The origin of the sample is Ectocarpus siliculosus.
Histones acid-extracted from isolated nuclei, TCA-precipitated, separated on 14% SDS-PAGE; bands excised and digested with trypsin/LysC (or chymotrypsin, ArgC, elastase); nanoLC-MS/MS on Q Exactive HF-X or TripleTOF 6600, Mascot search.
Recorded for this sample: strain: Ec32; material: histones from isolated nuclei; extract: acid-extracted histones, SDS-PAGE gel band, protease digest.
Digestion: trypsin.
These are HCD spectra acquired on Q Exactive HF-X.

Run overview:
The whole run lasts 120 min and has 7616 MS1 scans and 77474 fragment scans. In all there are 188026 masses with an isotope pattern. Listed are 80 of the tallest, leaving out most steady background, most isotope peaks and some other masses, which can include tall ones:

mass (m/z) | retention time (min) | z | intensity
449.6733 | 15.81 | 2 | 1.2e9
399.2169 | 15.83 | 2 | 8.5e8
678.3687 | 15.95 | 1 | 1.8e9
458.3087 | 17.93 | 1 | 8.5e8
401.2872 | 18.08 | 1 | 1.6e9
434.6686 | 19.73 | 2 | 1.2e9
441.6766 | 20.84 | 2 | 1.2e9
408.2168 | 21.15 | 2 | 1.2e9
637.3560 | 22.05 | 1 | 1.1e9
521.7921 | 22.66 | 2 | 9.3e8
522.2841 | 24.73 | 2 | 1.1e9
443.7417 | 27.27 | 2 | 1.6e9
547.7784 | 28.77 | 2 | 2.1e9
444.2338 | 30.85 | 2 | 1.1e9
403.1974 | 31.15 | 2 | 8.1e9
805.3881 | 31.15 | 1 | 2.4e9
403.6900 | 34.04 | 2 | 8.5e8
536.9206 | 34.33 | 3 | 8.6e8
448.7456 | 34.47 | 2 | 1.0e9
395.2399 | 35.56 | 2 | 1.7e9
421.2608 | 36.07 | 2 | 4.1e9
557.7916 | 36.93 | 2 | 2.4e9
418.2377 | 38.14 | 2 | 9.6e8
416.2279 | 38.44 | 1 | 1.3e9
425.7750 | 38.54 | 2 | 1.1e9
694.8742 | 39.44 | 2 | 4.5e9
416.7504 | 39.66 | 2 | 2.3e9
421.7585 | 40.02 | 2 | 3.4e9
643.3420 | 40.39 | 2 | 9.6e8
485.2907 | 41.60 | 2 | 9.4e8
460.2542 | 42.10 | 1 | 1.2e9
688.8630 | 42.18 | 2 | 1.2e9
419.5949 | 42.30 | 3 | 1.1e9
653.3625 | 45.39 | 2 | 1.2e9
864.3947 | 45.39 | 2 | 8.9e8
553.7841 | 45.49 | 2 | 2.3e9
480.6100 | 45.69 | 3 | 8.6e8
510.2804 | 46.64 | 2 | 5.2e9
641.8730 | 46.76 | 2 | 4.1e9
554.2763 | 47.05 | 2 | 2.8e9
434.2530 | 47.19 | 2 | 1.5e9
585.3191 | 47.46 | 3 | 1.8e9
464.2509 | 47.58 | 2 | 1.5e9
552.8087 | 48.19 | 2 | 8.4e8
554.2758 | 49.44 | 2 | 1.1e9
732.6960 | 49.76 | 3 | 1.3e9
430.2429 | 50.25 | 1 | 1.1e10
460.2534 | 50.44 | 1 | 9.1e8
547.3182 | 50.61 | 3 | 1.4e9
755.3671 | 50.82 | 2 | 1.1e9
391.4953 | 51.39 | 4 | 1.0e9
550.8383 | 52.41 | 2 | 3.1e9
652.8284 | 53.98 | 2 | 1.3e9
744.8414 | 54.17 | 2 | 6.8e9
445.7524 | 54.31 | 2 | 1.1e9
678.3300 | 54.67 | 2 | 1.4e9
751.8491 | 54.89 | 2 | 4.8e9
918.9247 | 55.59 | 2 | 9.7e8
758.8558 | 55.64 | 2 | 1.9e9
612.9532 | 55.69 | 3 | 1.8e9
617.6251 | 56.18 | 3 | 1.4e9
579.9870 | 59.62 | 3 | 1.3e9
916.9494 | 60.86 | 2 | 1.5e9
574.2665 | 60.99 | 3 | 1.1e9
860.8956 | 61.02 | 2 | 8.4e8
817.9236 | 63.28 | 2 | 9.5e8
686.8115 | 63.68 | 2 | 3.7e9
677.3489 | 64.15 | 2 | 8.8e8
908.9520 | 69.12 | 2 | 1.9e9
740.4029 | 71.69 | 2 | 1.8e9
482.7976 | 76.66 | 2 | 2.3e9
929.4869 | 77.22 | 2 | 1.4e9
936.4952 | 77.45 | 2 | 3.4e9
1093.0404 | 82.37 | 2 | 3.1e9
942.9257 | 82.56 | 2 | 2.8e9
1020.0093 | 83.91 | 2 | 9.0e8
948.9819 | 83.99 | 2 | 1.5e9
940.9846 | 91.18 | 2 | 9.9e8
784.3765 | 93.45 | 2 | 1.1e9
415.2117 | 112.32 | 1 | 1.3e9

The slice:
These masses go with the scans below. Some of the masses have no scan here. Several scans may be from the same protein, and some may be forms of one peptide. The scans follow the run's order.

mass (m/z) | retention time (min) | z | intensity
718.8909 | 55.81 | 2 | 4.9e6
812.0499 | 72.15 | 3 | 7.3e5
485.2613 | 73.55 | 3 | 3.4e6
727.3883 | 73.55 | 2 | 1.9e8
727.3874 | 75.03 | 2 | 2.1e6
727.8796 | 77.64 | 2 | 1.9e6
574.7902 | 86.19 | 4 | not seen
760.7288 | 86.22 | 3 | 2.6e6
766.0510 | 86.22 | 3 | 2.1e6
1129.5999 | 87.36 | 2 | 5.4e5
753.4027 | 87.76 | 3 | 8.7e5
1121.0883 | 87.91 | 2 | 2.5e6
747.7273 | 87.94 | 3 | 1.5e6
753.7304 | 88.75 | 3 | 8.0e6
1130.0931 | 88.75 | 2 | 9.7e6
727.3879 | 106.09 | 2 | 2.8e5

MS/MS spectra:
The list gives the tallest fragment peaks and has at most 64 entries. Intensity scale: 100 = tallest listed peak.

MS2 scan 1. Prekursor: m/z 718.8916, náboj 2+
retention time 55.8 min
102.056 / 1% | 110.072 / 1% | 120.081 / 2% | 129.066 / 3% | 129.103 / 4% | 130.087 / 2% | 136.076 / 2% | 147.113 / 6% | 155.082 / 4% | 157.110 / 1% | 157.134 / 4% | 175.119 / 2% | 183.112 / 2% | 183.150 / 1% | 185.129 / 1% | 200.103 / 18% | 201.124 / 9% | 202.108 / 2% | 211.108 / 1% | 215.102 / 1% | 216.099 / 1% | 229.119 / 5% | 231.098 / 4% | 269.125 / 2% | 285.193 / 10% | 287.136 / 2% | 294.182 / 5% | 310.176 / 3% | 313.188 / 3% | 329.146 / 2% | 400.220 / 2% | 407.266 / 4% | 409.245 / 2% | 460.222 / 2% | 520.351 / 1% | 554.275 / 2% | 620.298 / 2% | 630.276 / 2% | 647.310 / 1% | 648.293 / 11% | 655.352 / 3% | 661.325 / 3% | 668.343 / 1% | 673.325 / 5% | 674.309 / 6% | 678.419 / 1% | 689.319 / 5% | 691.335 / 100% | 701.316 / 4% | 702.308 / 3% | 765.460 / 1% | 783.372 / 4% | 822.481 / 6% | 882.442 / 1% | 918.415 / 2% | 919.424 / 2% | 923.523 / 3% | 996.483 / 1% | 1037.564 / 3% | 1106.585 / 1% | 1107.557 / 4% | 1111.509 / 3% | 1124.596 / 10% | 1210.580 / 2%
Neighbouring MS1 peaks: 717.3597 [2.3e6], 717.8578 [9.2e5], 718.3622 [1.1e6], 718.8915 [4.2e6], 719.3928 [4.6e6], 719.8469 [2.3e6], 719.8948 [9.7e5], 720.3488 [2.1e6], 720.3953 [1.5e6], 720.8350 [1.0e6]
Fragment ions:
* 147.113 = y1 +K
* 294.182 = y2 +F
* 407.266 = y3 +L
* 520.351 = y4 +I
* 678.419 = y6 +GT
* 765.460 = y7 +S
* 822.481 = y8 +G
* 923.523 = y9 +T
* 1037.564 = y10 +N
* 1124.596 = y11 +S
* 129.066 = b2 +AG
* 200.103 = b3 +A
* 313.188 = b4 +I
* 400.220 = b5 +S
* 129.103 = y1-H2O
* 130.087 = y1-NH3
* 1106.585 = y11-H2O
* 285.193 = a4
* 120.081 = imm(F)
Best match: AGAISNTGSGTILFK (prob. 99%)

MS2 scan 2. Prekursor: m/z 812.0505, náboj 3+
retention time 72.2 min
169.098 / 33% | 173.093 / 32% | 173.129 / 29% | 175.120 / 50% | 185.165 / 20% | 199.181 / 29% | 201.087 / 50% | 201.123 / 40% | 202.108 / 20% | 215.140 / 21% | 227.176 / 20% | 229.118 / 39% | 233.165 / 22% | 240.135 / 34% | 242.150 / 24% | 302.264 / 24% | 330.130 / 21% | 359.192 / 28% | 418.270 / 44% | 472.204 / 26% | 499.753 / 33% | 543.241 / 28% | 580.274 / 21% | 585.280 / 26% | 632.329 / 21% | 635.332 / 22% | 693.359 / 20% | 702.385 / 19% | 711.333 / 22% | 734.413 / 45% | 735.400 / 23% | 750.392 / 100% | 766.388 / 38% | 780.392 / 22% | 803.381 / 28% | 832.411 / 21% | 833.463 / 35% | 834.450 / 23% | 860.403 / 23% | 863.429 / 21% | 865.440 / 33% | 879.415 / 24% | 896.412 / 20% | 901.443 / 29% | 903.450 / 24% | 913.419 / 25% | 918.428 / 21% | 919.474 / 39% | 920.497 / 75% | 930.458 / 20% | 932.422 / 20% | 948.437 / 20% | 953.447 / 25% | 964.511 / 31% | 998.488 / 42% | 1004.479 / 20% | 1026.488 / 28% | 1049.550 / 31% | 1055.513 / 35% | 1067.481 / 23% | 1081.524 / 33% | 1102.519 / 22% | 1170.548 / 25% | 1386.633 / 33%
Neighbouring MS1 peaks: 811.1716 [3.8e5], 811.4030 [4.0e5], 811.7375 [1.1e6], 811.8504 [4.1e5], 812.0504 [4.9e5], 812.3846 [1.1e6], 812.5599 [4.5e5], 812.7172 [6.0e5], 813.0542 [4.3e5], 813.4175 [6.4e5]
Fragment ions:
* 175.120 = y1 +R
* 750.392 = y7
* 920.497 = y9 +GI
* 1049.550 = y10 +E
* 215.140 = b2 +LT
Best match: LTM[+15.9949]KDNEADGFFEGIGGAIYNR (prob. 90%)

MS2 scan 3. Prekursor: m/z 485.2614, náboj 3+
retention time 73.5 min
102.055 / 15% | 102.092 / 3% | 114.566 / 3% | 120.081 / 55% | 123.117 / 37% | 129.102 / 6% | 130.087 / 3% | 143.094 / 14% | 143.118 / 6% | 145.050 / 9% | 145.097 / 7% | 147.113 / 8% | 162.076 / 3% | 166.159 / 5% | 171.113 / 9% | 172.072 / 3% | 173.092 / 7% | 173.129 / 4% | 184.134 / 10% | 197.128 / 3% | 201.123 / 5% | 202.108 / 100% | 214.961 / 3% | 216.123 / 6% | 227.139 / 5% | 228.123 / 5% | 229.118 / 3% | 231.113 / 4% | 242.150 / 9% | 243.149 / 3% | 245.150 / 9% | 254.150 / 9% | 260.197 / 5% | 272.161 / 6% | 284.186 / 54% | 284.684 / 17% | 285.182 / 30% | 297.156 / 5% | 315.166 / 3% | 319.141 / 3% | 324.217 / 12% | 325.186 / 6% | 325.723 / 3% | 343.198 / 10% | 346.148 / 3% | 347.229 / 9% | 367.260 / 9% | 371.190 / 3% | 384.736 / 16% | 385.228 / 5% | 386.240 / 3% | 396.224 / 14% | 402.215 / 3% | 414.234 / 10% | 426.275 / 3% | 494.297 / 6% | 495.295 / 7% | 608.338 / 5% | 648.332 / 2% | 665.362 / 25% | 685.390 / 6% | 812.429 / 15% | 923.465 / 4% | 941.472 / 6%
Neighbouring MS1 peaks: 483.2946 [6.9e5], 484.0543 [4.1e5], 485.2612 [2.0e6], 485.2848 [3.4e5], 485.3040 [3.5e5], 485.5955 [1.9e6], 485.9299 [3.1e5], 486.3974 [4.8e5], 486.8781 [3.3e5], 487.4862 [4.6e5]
Fragment ions:
* 147.113 = y1 +K
* 260.197 = y2 +L
* 347.229 = y3 +S
* 494.297 = y4 +F
* 608.338 = y5 +N
* 665.362 = y6 +G
* 812.429 = y7 +F
* 941.472 = y8 +E
* 173.092 = b2 +AT
* 272.161 = b3 +V
* 343.198 = b4 +A
* 414.234 = b5 +A
* 129.102 = y1-H2O
* 130.087 = y1-NH3
* 648.332 = y6-NH3
* 923.465 = y8-H2O
* 254.150 = b3-H2O
* 325.186 = b4-H2O
* 396.224 = b5-H2O
* 495.295 = b6-H2O
* 145.097 = a2
* 386.240 = a5
* 242.150 = int. VAA
* 319.141 = int. FGN
* 371.190 = int. AAVE
* 102.055 = imm(E)
* 120.081 = imm(F)
Best match: ATVAAVEFGNFSLK (prob. 99%)

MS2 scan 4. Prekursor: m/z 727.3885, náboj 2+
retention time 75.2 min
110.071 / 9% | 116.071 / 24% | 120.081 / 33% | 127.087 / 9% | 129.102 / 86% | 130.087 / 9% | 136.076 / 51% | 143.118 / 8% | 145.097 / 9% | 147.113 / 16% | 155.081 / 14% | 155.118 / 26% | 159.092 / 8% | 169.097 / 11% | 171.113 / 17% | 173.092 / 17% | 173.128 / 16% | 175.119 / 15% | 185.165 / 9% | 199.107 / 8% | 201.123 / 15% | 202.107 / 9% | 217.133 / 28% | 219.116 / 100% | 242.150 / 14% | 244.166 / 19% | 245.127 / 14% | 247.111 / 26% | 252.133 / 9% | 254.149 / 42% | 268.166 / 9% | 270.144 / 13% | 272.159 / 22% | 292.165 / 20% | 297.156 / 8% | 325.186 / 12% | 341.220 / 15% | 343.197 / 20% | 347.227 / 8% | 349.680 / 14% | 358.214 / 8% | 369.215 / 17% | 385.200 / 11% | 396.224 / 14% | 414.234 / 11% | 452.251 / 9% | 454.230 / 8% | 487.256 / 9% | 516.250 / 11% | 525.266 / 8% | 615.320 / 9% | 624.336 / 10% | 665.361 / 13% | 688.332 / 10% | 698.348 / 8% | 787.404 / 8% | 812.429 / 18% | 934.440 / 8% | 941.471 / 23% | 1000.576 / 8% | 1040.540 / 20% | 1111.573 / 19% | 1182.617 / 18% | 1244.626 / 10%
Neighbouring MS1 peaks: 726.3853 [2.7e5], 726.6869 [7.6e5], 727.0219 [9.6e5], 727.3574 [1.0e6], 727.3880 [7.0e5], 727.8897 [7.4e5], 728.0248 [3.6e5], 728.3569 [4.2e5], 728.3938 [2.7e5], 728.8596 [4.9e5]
Same neutral mass as scan 3, at another charge, but 2 min later. Shared peaks include that scan's b3, b4, b5, y1, y3, y6, y7 and y8.
Fragment ions:
* 147.113 = y1 +K
* 347.227 = y3 +SL
* 665.361 = y6 +GNF
* 812.429 = y7 +F
* 941.471 = y8 +E
* 1040.540 = y9 +V
* 1111.573 = y10 +A
* 1182.617 = y11 +A
* 173.092 = b2 +AT
* 272.159 = b3 +V
* 343.197 = b4 +A
* 414.234 = b5 +A
* 129.102 = y1-H2O
* 130.087 = y1-NH3
* 155.081 = b2-H2O
* 254.149 = b3-H2O
* 325.186 = b4-H2O
* 396.224 = b5-H2O
* 624.336 = b7-H2O
* 145.097 = a2
* 244.166 = a3
* 242.150 = int. VAA
* 341.220 = int. VAAV
* 120.081 = imm(F)
Best match: ATVAAVEFGNFSLK (prob. 99%)
Probably mixed in: M[+15.9949]VPTAVTAM[+15.9949]PFLETSYYKP [z=3] - y1 116.071, b2 247.111, b5 516.250, b6 615.320, b8 787.404, b9 934.440, y10 1244.626

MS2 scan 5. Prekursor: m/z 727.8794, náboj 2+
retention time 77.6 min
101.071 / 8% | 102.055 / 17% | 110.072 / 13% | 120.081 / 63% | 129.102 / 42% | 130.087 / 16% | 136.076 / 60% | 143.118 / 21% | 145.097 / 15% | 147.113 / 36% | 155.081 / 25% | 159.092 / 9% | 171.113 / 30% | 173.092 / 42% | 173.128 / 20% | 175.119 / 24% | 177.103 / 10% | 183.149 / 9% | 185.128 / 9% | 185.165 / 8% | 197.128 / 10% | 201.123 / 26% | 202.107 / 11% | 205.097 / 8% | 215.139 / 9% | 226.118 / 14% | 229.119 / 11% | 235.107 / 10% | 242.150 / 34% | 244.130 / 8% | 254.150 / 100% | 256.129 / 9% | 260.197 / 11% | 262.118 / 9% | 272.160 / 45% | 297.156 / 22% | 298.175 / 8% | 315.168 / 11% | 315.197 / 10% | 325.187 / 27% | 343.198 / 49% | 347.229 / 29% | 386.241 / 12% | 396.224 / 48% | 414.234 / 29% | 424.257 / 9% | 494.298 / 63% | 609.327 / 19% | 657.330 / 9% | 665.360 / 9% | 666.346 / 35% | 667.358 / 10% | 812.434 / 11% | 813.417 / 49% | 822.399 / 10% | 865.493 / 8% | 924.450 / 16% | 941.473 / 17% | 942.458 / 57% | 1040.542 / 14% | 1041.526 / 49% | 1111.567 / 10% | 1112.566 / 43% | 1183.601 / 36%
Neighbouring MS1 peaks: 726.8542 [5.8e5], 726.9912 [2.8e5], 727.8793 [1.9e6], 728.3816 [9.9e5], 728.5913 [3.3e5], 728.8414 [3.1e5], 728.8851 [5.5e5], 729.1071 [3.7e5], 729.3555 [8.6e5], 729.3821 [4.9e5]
Compared with scan 4, the neutral mass is about 0.98 Da heavier. Recurring here: that scan's b2, b3, b4, b5, y1 and y3. Moved by the same mass: scan 4's y6 to 666.346, y7 to 813.417, y8 to 942.458, y9 to 1041.526, y10 to 1112.566.
Fragment ions:
* 147.113 = y1 +K
* 260.197 = y2 +L
* 347.229 = y3 +S
* 494.298 = y4 +F
* 609.327 = y5 +N[+0.9840]
* 666.346 = y6 +G
* 813.417 = y7 +F
* 942.458 = y8 +E
* 1041.526 = y9 +V
* 1112.566 = y10 +A
* 1183.601 = y11 +A
* 173.092 = b2 +AT
* 272.160 = b3 +V
* 343.198 = b4 +A
* 414.234 = b5 +A
* 129.102 = y1-H2O
* 130.087 = y1-NH3
* 924.450 = y8-H2O
* 155.081 = b2-H2O
* 254.150 = b3-H2O
* 325.187 = b4-H2O
* 396.224 = b5-H2O
* 145.097 = a2
* 386.241 = a5
* 143.118 = int. VA-CO
* 171.113 = int. VA
* 173.128 = int. TV-CO
* 177.103 = int. FG-CO
* 201.123 = int. TV
* 205.097 = int. FG
* 229.119 = int. VE
* 235.107 = int. FS
* 242.150 = int. VAA
* 102.055 = imm(E)
* 120.081 = imm(F)
Best match: ATVAAVEFGN[+0.9840]FSLK (prob. 99%)

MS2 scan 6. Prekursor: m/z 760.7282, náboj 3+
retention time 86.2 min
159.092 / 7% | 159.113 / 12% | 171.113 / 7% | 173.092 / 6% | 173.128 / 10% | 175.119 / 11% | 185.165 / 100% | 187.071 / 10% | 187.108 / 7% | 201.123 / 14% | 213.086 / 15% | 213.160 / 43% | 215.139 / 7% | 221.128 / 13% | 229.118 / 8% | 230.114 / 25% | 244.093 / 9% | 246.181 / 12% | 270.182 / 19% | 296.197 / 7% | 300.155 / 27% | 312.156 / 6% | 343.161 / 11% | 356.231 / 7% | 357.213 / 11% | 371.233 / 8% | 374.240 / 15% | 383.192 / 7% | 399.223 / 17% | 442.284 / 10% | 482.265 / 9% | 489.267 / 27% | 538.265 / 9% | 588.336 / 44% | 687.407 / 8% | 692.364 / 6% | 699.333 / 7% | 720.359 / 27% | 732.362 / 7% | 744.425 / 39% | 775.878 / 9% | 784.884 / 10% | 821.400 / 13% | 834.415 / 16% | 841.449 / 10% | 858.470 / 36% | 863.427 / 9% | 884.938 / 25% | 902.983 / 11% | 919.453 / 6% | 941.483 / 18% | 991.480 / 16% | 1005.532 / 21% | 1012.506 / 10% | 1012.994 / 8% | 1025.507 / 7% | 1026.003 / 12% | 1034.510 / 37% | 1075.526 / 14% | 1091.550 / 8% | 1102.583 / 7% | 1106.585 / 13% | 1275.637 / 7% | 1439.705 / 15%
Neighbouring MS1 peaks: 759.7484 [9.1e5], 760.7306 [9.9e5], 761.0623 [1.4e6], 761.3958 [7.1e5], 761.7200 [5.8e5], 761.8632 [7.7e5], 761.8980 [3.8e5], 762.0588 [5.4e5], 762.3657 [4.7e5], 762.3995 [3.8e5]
Fragment ions:
* 246.181 = y2 +VK
* 374.240 = y3 +Q
* 489.267 = y4 +D
* 588.336 = y5 +V
* 687.407 = y6 +V
* 744.425 = y7 +G
* 858.470 = y8 +N
* 1005.532 = y9 +F
* 1106.585 = y10 +T
* 1439.705 = y13 +PD[+21.9819]V
* 720.359 = y13++
* 784.884 = y14++ +E
* 834.415 = y15++ +V
* 884.938 = y16++ +T
* 941.483 = y17++ +L
* 1034.510 = y19++ +GE
* 213.160 = b2 +VL
* 270.182 = b3 +G
* 399.223 = b4 +E
* 1075.526 = b10
* 1275.637 = b12 +VT
* 356.231 = y3-H2O
* 357.213 = y3-NH3
* 841.449 = y8-NH3
* 775.878 = y14-H2O++
* 1025.507 = y19-H2O++
* 1026.003 = y19-NH3++
* 185.165 = a2
* 171.113 = int. LG
* 173.128 = int. TV-CO
* 187.071 = int. GE
* 201.123 = int. TV
* 215.139 = int. LT
* 229.118 = int. VE
* 244.093 = int. DQ
* 300.155 = int. LGE
* 343.161 = int. VDQ
Best match: VLGELTVEPDVTFNGVVDQVK with a sodium ion in place of a proton (+21.982 Da); the site is not settled (prob. 90%)

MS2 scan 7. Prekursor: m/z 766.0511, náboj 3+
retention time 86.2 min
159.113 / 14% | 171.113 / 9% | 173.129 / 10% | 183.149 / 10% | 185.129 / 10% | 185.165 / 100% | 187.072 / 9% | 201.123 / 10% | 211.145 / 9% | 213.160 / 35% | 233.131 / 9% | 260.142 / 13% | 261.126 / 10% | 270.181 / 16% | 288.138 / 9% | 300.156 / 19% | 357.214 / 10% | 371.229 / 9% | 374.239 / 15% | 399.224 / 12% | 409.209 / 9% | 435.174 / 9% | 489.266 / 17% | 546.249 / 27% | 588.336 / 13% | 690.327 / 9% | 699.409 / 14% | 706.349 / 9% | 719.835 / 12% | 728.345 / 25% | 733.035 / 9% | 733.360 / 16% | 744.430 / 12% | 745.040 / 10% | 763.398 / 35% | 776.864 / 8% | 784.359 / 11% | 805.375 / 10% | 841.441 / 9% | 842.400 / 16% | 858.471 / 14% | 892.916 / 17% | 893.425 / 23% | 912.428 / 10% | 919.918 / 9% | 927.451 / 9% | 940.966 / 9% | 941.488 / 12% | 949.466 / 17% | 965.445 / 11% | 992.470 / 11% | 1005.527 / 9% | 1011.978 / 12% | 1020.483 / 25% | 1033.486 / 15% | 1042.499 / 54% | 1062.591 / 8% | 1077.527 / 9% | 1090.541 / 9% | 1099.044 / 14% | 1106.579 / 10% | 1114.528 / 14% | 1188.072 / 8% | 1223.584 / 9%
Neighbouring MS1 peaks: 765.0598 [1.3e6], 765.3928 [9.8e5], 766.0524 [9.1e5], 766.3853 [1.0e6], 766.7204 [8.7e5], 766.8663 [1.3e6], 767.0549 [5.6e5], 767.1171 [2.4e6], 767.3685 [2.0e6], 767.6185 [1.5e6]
Relative to scan 6, the neutral mass is about 15.97 Da heavier. Recurring here: scan 6's b4, y3, y4, y5, y7, y8, y9 and y10. Shifted by that mass, divided by the ion's charge: that scan's y13++ to 728.345, y15++ to 842.400, y16++ to 892.916, y17++ to 949.466, y19++ to 1042.499.
Fragment ions:
* 374.239 = y3 +QVK
* 489.266 = y4 +D
* 588.336 = y5 +V
* 744.430 = y7 +GV
* 858.471 = y8 +N
* 1005.527 = y9 +F
* 1106.579 = y10 +T
* 728.345 = y13++ +PD[+37.9469]V
* 842.400 = y15++ +VE
* 892.916 = y16++ +T
* 949.466 = y17++ +L
* 1042.499 = y19++ +GE
* 1099.044 = y20++ +L
* 213.160 = b2 +VL
* 270.181 = b3 +G
* 399.224 = b4 +E
* 357.214 = y3-NH3
* 841.441 = y8-NH3
* 719.835 = y13-NH3++
* 784.359 = y14-NH3++
* 1033.486 = y19-H2O++
* 185.165 = a2
* 371.229 = a4
* 171.113 = int. LG
* 173.129 = int. TV-CO
* 187.072 = int. GE
* 201.123 = int. TV
* 300.156 = int. LGE
* 893.425 = y16++ M+1
Best match: VLGELTVEPDVTFNGVVDQVK + a calcium ion in place of two protons (+37.947 Da) (site open) (prob. 90%)

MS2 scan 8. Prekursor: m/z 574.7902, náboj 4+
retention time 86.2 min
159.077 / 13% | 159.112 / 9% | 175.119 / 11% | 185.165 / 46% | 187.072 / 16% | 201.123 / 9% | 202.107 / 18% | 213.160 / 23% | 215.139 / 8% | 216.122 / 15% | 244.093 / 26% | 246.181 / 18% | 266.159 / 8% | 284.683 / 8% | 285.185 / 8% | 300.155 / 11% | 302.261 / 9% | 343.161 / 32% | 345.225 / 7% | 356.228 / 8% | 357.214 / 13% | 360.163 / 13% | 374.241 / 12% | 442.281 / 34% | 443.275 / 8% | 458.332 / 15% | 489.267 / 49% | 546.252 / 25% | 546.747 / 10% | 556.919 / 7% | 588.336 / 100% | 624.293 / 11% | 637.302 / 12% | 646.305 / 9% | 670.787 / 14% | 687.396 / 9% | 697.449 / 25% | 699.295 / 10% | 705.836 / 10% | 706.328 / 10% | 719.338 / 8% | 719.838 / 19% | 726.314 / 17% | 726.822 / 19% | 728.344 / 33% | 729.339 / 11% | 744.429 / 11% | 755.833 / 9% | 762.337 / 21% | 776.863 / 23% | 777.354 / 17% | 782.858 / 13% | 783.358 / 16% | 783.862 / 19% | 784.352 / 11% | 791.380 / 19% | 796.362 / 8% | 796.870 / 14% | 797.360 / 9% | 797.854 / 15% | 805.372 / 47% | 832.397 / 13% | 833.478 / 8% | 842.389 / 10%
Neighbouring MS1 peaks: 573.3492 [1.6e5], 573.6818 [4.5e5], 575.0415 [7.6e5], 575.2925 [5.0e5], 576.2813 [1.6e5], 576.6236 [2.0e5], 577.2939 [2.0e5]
Fragment ions:
* 246.181 = y2 +VK
* 374.241 = y3 +Q
* 489.267 = y4 +D
* 588.336 = y5 +V
* 744.429 = y7 +GV
* 728.344 = y13++
* 213.160 = b2 +VL
* 356.228 = y3-H2O
* 357.214 = y3-NH3
* 719.338 = y13-H2O++
* 719.838 = y13-NH3++
* 783.862 = y14-H2O++
* 784.352 = y14-NH3++
* 185.165 = a2
* 300.155 = int. LGE
* 343.161 = int. VDQ
Best match: VLGELTVEPDVTFNGVVDQVK plus a calcium ion in place of two protons (+37.947 Da), site not determined (prob. 40%)

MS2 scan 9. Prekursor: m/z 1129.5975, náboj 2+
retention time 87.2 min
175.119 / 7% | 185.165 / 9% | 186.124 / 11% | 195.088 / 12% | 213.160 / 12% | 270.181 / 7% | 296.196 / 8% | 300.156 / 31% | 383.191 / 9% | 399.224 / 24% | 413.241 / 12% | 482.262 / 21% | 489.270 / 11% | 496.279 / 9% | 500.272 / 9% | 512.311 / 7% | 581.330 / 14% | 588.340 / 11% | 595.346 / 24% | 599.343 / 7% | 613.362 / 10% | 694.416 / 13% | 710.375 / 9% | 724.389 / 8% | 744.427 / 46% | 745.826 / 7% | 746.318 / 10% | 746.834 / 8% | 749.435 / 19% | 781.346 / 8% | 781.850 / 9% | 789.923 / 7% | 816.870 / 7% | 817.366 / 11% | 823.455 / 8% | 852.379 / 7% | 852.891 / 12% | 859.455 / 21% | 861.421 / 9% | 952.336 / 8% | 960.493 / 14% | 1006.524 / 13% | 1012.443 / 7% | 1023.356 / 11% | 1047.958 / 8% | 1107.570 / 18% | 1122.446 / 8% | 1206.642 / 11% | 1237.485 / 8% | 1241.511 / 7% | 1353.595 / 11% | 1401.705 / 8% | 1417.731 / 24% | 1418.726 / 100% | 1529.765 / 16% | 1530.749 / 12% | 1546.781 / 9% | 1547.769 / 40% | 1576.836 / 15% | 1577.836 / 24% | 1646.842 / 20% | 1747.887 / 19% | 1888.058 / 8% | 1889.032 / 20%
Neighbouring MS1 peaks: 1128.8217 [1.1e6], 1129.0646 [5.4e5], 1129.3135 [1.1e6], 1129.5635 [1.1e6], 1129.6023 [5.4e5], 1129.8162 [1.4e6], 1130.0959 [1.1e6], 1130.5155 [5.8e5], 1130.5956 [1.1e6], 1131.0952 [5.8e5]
Compared with scan 6, this peptide measures about 21.98 Da lighter. The peaks in common include that scan's b2, b3, b4, y4, y5 and y7. Shifted by that mass: scan 6's y13 to 1417.731.
Fragment ions:
* 489.270 = y4
* 588.340 = y5 +V
* 744.427 = y7 +GV
* 1417.731 = y13
* 1546.781 = y14 +E
* 213.160 = b2 +VL
* 270.181 = b3 +G
* 399.224 = b4 +E
* 512.311 = b5 +L
* 613.362 = b6 +T
* 1529.765 = y14-NH3
* 595.346 = b6-H2O
* 694.416 = b7-H2O
* 823.455 = b8-H2O
* 185.165 = a2
* 300.156 = int. LGE
* 413.241 = int. LGEL
Best match: VLGELTVEPDVTFNGVVDQVK (prob. 99%)

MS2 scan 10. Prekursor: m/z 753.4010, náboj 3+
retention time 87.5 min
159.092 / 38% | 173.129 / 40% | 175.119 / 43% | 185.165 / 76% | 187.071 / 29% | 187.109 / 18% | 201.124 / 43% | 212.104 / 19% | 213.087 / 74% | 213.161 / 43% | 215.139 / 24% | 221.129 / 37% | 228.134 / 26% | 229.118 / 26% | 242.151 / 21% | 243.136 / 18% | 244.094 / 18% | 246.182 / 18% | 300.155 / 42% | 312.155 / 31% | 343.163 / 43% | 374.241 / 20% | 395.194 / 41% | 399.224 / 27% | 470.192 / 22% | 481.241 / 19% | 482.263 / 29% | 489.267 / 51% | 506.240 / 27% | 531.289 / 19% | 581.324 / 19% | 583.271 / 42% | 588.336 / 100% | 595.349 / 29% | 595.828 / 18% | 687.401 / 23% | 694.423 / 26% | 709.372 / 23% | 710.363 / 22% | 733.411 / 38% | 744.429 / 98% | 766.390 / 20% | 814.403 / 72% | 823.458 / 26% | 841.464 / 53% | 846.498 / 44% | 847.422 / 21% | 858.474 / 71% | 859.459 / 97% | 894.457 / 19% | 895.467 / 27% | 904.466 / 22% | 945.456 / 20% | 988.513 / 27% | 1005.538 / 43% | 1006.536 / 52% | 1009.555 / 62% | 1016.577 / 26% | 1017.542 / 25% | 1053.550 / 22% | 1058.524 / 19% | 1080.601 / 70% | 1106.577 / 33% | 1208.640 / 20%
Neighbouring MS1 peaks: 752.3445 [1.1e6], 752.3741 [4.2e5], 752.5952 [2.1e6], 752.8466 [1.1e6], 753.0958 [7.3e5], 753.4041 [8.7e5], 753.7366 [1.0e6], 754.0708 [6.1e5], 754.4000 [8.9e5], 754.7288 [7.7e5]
Same neutral mass as scan 9, at another charge and at about the same time. Recurring here: scan 9's b2, b4, y4, y5 and y7.
Fragment ions:
* 246.182 = y2 +VK
* 374.241 = y3 +Q
* 489.267 = y4 +D
* 588.336 = y5 +V
* 687.401 = y6 +V
* 744.429 = y7 +G
* 858.474 = y8 +N
* 1005.538 = y9 +F
* 1106.577 = y10 +T
* 709.372 = y13++ +PDV
* 213.161 = b2 +VL
* 399.224 = b4 +GE
* 841.464 = b8
* 1053.550 = b10 +PD
* 988.513 = y9-NH3
* 595.349 = b6-H2O
* 694.423 = b7-H2O
* 823.458 = b8-H2O
* 185.165 = a2
* 300.155 = int. LGE
* 312.155 = int. PDV
* 343.163 = int. VDQ
* 1006.536 = y9 M+1
Best match: VLGELTVEPDVTFNGVVDQVK (prob. 99%)

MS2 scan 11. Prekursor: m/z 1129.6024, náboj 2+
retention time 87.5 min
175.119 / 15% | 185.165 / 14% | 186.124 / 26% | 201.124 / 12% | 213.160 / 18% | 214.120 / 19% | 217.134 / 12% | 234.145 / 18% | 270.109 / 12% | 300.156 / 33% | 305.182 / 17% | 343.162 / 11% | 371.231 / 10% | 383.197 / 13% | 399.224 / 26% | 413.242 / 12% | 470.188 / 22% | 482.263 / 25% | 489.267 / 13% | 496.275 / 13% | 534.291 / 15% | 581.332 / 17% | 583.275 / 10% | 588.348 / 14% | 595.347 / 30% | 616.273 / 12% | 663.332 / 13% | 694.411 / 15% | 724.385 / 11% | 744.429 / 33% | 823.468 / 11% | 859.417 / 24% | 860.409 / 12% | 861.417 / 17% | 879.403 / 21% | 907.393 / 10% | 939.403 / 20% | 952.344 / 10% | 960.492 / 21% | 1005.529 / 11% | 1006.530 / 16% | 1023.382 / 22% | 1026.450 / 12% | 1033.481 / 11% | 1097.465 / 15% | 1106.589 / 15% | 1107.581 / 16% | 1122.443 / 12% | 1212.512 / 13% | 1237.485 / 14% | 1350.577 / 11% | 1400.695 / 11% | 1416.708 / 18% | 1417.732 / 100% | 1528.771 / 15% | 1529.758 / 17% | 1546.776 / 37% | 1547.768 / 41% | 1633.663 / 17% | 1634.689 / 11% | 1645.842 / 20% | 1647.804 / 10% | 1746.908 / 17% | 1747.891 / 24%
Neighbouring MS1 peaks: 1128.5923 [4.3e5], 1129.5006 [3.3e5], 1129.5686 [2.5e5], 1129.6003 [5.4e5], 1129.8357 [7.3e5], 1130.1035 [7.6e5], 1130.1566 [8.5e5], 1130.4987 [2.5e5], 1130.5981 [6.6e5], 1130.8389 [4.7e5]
The same neutral mass as scan 10, in a different charge state and at about the same time. The peaks in common include that scan's b2, b4, y4, y7, y9 and y10.
Fragment ions:
* 489.267 = y4
* 744.429 = y7 +GVV
* 1005.529 = y9 +FN
* 1106.589 = y10 +T
* 1417.732 = y13 +PDV
* 1546.776 = y14 +E
* 1645.842 = y15 +V
* 1746.908 = y16 +T
* 213.160 = b2 +VL
* 399.224 = b4 +GE
* 1400.695 = y13-NH3
* 1528.771 = y14-H2O
* 1529.758 = y14-NH3
* 595.347 = b6-H2O
* 694.411 = b7-H2O
* 185.165 = a2
* 371.231 = a4
* 300.156 = int. LGE
* 343.162 = int. VDQ
* 413.242 = int. LGEL
* 1547.768 = y14 M+1
Best match: VLGELTVEPDVTFNGVVDQVK (prob. 99%)

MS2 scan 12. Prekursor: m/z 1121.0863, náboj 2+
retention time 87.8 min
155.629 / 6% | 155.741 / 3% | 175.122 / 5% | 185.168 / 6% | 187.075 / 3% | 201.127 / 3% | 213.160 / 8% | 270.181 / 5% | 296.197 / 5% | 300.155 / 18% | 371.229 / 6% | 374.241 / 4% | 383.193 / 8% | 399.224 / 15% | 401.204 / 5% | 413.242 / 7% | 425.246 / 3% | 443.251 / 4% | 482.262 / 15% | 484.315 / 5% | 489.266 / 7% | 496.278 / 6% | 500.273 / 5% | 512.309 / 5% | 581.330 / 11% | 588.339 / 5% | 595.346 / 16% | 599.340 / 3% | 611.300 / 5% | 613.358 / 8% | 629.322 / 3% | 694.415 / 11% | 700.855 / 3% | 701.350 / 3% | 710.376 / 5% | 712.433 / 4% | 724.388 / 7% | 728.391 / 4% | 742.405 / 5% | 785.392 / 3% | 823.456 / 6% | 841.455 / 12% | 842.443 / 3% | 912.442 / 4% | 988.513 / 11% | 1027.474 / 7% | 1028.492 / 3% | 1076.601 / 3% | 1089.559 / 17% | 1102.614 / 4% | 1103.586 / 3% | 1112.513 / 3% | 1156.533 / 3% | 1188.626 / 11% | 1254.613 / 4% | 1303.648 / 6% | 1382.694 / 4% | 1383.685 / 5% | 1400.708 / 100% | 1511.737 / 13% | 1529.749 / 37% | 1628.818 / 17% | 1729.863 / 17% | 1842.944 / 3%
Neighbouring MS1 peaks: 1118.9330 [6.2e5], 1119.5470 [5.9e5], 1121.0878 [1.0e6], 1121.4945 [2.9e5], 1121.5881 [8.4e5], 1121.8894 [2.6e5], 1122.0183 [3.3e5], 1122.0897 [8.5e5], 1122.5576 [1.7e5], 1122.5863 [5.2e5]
Compared with scan 9, this peptide measures about 17.02 Da lighter. The peaks in common include that scan's b2, b3, b4, b5, b6, y4 and y5. Shifted by that mass: that scan's y14 to 1529.749.
Fragment ions:
* 374.241 = y3 +QVK
* 489.266 = y4 +D
* 588.339 = y5 +V
* 988.513 = y9
* 1089.559 = y10 +T
* 1188.626 = y11 +V
* 1303.648 = y12 +D
* 700.855 = y13++ +P
* 1529.749 = y14 +E
* 1628.818 = y15 +V
* 1729.863 = y16 +T
* 1842.944 = y17 +L
* 213.160 = b2 +VL
* 270.181 = b3 +G
* 399.224 = b4 +E
* 512.309 = b5 +L
* 613.358 = b6 +T
* 712.433 = b7 +V
* 841.455 = b8 +E
* 1383.685 = y13-NH3
* 1511.737 = y14-H2O
* 595.346 = b6-H2O
* 694.415 = b7-H2O
* 823.456 = b8-H2O
* 185.168 = a2
* 371.229 = a4
* 484.315 = a5
* 300.155 = int. LGE
* 401.204 = int. GELT
* 413.242 = int. LGEL
* 443.251 = int. ELTV
Best match: VLGELTVEPDVTFN[-17.0265]GVVDQVK (prob. 70%)

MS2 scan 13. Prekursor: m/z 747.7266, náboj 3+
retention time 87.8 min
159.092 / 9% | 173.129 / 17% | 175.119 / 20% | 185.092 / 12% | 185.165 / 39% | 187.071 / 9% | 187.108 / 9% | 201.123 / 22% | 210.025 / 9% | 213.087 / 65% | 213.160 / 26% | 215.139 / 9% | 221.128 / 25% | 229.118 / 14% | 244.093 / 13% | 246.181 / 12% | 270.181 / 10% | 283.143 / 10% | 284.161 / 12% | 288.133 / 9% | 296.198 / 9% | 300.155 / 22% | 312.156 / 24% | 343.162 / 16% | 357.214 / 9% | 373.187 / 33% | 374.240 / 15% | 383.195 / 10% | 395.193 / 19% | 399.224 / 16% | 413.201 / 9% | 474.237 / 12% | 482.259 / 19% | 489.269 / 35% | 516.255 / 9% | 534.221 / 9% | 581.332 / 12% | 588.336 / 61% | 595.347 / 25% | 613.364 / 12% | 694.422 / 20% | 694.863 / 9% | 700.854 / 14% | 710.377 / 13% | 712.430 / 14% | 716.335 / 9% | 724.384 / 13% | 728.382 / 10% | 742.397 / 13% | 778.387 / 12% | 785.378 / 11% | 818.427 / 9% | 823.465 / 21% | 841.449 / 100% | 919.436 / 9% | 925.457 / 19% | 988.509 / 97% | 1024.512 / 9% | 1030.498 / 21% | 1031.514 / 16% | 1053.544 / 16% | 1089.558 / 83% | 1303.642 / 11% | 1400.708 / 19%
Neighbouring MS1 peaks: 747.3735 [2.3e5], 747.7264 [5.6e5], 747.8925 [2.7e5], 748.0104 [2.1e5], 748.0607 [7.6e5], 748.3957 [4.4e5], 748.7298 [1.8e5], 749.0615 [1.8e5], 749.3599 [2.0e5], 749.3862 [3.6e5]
Relative to scan 9, the neutral mass is about 17.02 Da lighter. The peaks in common include that scan's b2, b3, b4, b6, y4 and y5.
Fragment ions:
* 246.181 = y2 +VK
* 374.240 = y3 +Q
* 489.269 = y4 +D
* 588.336 = y5 +V
* 841.449 = y8 +N[-17.0265]GV
* 988.509 = y9 +F
* 1089.558 = y10 +T
* 1303.642 = y12 +DV
* 700.854 = y13++ +P
* 213.160 = b2 +VL
* 270.181 = b3 +G
* 399.224 = b4 +E
* 613.364 = b6 +LT
* 712.430 = b7 +V
* 1053.544 = b10 +EPD
* 357.214 = y3-NH3
* 595.347 = b6-H2O
* 694.422 = b7-H2O
* 823.465 = b8-H2O
* 185.165 = a2
* 173.129 = int. TV-CO
* 185.092 = int. PD-CO
* 187.071 = int. GE
* 201.123 = int. TV
* 213.087 = int. PD
* 215.139 = int. LT
* 229.118 = int. VE
* 244.093 = int. DQ
* 300.155 = int. LGE
* 312.156 = int. PDV
* 343.162 = int. VDQ
* 413.201 = int. PDVT
Best match: VLGELTVEPDVTFN[-17.0265]GVVDQVK (prob. 70%)

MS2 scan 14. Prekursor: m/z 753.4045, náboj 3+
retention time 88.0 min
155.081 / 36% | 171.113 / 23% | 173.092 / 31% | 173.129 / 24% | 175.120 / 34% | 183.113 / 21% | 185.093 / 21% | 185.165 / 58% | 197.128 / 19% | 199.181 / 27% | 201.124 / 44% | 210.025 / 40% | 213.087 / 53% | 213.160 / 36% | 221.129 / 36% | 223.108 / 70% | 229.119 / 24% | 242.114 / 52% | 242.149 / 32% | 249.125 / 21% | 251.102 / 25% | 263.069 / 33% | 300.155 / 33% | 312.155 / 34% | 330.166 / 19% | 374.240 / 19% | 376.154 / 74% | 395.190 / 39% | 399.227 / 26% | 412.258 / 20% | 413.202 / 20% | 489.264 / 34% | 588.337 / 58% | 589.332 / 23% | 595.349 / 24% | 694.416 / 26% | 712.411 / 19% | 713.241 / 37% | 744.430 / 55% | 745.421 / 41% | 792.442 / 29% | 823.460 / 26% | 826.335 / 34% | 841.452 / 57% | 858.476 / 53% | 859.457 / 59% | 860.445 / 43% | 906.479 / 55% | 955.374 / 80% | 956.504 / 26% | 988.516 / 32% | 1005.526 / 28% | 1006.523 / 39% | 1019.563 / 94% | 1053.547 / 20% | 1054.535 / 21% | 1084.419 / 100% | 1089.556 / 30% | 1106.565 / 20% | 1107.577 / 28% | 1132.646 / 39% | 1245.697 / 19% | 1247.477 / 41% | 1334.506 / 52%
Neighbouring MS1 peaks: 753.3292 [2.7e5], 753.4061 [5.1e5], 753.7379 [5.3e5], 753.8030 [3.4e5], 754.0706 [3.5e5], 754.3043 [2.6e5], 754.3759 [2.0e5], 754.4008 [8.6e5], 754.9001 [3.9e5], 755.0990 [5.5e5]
The same neutral mass as scan 11, in a different charge state and at about the same time. Shared peaks include scan 11's b2, b4, y4, y7, y9 and y10.
Fragment ions:
* 374.240 = y3 +QVK
* 489.264 = y4 +D
* 588.337 = y5 +V
* 744.430 = y7 +GV
* 858.476 = y8 +N
* 1005.526 = y9 +F
* 1106.565 = y10 +T
* 213.160 = b2 +VL
* 399.227 = b4 +GE
* 712.411 = b7 +LTV
* 841.452 = b8 +E
* 1053.547 = b10 +PD
* 988.516 = y9-NH3
* 1089.556 = y10-NH3
* 595.349 = b6-H2O
* 694.416 = b7-H2O
* 823.460 = b8-H2O
* 185.165 = a2
* 300.155 = int. LGE
* 312.155 = int. PDV
* 330.166 = int. TVE
* 413.202 = int. PDVT
Best match: VLGELTVEPDVTFNGVVDQVK (prob. 99%)
Probably mixed in: M[+15.9949]DLILNAIQASFR [z=2] - y1 175.120, b2 263.069, b3 376.154, y7 792.442, y8 906.479, y9 1019.563, y10 1132.646

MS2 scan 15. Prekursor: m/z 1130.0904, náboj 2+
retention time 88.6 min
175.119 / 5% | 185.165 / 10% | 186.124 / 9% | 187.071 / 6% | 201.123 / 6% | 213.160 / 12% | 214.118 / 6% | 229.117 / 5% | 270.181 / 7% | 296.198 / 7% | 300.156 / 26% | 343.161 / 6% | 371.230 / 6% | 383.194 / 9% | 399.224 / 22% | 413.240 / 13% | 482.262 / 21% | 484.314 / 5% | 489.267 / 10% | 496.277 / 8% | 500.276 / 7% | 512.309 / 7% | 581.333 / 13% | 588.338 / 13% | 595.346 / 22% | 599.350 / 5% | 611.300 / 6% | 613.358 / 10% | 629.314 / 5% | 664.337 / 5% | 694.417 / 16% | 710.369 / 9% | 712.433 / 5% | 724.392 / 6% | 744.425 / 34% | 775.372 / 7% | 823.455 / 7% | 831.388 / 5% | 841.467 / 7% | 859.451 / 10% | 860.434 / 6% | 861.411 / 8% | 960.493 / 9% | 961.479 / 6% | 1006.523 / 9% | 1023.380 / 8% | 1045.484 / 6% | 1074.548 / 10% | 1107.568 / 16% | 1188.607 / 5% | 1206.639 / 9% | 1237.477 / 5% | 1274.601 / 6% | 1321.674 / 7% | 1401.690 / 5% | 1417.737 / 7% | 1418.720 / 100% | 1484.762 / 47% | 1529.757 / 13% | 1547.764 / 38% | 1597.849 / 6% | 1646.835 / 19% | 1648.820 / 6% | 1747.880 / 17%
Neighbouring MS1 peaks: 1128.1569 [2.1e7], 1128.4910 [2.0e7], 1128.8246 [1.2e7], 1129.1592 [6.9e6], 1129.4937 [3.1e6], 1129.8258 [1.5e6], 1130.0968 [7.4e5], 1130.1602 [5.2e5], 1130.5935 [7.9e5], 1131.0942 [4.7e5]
Against scan 14, the neutral mass is about 0.97 Da heavier. Shared peaks include scan 14's b2, b4, b8, y4, y5 and y7. Moved by the same mass: scan 14's y8 to 859.451, y9 to 1006.523.
Fragment ions:
* 489.267 = y4
* 588.338 = y5 +V
* 744.425 = y7 +GV
* 859.451 = y8 +N[+0.9840]
* 1006.523 = y9 +F
* 1107.568 = y10 +T
* 1206.639 = y11 +V
* 1321.674 = y12 +D
* 1418.720 = y13 +P
* 1547.764 = y14 +E
* 1646.835 = y15 +V
* 1747.880 = y16 +T
* 213.160 = b2 +VL
* 270.181 = b3 +G
* 399.224 = b4 +E
* 512.309 = b5 +L
* 613.358 = b6 +T
* 712.433 = b7 +V
* 841.467 = b8 +E
* 1401.690 = y13-NH3
* 1529.757 = y14-H2O
* 595.346 = b6-H2O
* 694.417 = b7-H2O
* 823.455 = b8-H2O
* 185.165 = a2
* 371.230 = a4
* 484.314 = a5
* 187.071 = int. GE
* 201.123 = int. TV
* 229.117 = int. VE
* 300.156 = int. LGE
* 343.161 = int. VDQ
* 413.240 = int. LGEL
Best match: VLGELTVEPDVTFN[+0.9840]GVVDQVK (prob. 99%)

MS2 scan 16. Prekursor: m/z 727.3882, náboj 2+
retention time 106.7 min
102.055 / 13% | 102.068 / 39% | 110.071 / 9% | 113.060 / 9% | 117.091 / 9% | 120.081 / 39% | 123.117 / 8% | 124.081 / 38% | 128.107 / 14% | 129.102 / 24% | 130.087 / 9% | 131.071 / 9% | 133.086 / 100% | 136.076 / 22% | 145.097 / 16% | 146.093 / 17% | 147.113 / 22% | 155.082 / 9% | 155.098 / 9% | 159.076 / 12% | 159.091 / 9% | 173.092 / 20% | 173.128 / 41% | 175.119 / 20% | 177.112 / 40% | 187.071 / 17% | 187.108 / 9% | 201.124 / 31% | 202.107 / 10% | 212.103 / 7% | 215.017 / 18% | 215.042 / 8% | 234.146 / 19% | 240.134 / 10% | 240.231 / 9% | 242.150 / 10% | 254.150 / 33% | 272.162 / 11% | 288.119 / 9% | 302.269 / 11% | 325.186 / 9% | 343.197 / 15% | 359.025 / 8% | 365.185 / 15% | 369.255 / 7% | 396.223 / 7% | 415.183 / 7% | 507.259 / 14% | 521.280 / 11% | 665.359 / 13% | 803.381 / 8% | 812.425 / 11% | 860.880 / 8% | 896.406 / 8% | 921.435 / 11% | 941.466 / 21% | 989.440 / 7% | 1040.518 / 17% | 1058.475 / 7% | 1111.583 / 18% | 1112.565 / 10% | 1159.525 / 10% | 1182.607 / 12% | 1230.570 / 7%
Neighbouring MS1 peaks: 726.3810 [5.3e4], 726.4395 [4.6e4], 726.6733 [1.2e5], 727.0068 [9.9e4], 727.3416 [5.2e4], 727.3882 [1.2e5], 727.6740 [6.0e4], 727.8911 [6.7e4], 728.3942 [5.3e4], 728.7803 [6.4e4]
Same neutral mass as scan 3, in a different charge state, but 33 min later. Shared peaks include that scan's b2, b3, b4, y1, y6, y7 and y8.
Fragment ions:
* 147.113 = y1 +K
* 665.359 = y6
* 812.425 = y7 +F
* 941.466 = y8 +E
* 1111.583 = y10 +AV
* 1182.607 = y11 +A
* 173.092 = b2 +AT
* 272.162 = b3 +V
* 343.197 = b4 +A
* 129.102 = y1-H2O
* 130.087 = y1-NH3
* 155.082 = b2-H2O
* 254.150 = b3-H2O
* 325.186 = b4-H2O
* 396.223 = b5-H2O
* 145.097 = a2
* 242.150 = int. VAA
* 102.055 = imm(E)
* 120.081 = imm(F)
Best match: ATVAAVEFGNFSLK (prob. 99%)

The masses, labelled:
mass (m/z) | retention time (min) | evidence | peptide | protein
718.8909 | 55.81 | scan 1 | AGAISNTGSGTILFK | a variant or close relative of Asn/thr-rich large protein family protein (D8LJ44)
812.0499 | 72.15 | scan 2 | LTM[+15.9949]KDNEADGFFEGIGGAIYNR | a variant or close relative of Asn/thr-rich large protein family protein (D8LJ44)
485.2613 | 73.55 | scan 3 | ATVAAVEFGNFSLK | Asn/thr-rich large protein family protein (D8LJ44)
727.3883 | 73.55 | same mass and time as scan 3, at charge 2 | ATVAAVEFGNFSLK | Asn/thr-rich large protein family protein (D8LJ44)
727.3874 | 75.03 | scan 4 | ATVAAVEFGNFSLK | Asn/thr-rich large protein family protein (D8LJ44)
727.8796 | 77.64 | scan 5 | ATVAAVEFGN[+0.9840]FSLK | Asn/thr-rich large protein family protein (D8LJ44)
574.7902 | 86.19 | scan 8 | VLGELTVEPDVTFNGVVDQVK with a calcium ion in place of two protons (+37.947 Da); the site is not settled (only a guess) | Asn/thr-rich large protein family protein (D8LJ44), if the peptide is right
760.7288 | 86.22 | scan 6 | VLGELTVEPDVTFNGVVDQVK plus a sodium ion in place of a proton (+21.982 Da), site not determined | Asn/thr-rich large protein family protein (D8LJ44)
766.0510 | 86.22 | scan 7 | VLGELTVEPDVTFNGVVDQVK and a calcium ion in place of two protons (+37.947 Da), position not fixed by the fragments | Asn/thr-rich large protein family protein (D8LJ44)
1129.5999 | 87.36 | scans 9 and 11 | VLGELTVEPDVTFNGVVDQVK | Asn/thr-rich large protein family protein (D8LJ44)
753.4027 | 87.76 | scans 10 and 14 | VLGELTVEPDVTFNGVVDQVK | Asn/thr-rich large protein family protein (D8LJ44)
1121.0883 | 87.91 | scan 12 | VLGELTVEPDVTFN[-17.0265]GVVDQVK (uncertain) | Asn/thr-rich large protein family protein (D8LJ44), if the peptide is right
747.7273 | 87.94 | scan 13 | VLGELTVEPDVTFN[-17.0265]GVVDQVK (uncertain) | Asn/thr-rich large protein family protein (D8LJ44), if the peptide is right
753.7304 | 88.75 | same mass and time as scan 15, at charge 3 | VLGELTVEPDVTFN[+0.9840]GVVDQVK | Asn/thr-rich large protein family protein (D8LJ44)
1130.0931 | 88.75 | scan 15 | VLGELTVEPDVTFN[+0.9840]GVVDQVK | Asn/thr-rich large protein family protein (D8LJ44)
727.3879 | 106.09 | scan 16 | ATVAAVEFGNFSLK | Asn/thr-rich large protein family protein (D8LJ44)

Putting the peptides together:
- Scans 1, 2, 3, 4, 5, 6, 7, 9, 10, 11, 14, 15 and 16: 4 peptides of Asn/thr-rich large protein family protein (Esi_0024_0055, D8LJ44) or of its close relatives. Scans 8, 12 and 13 may belong here too.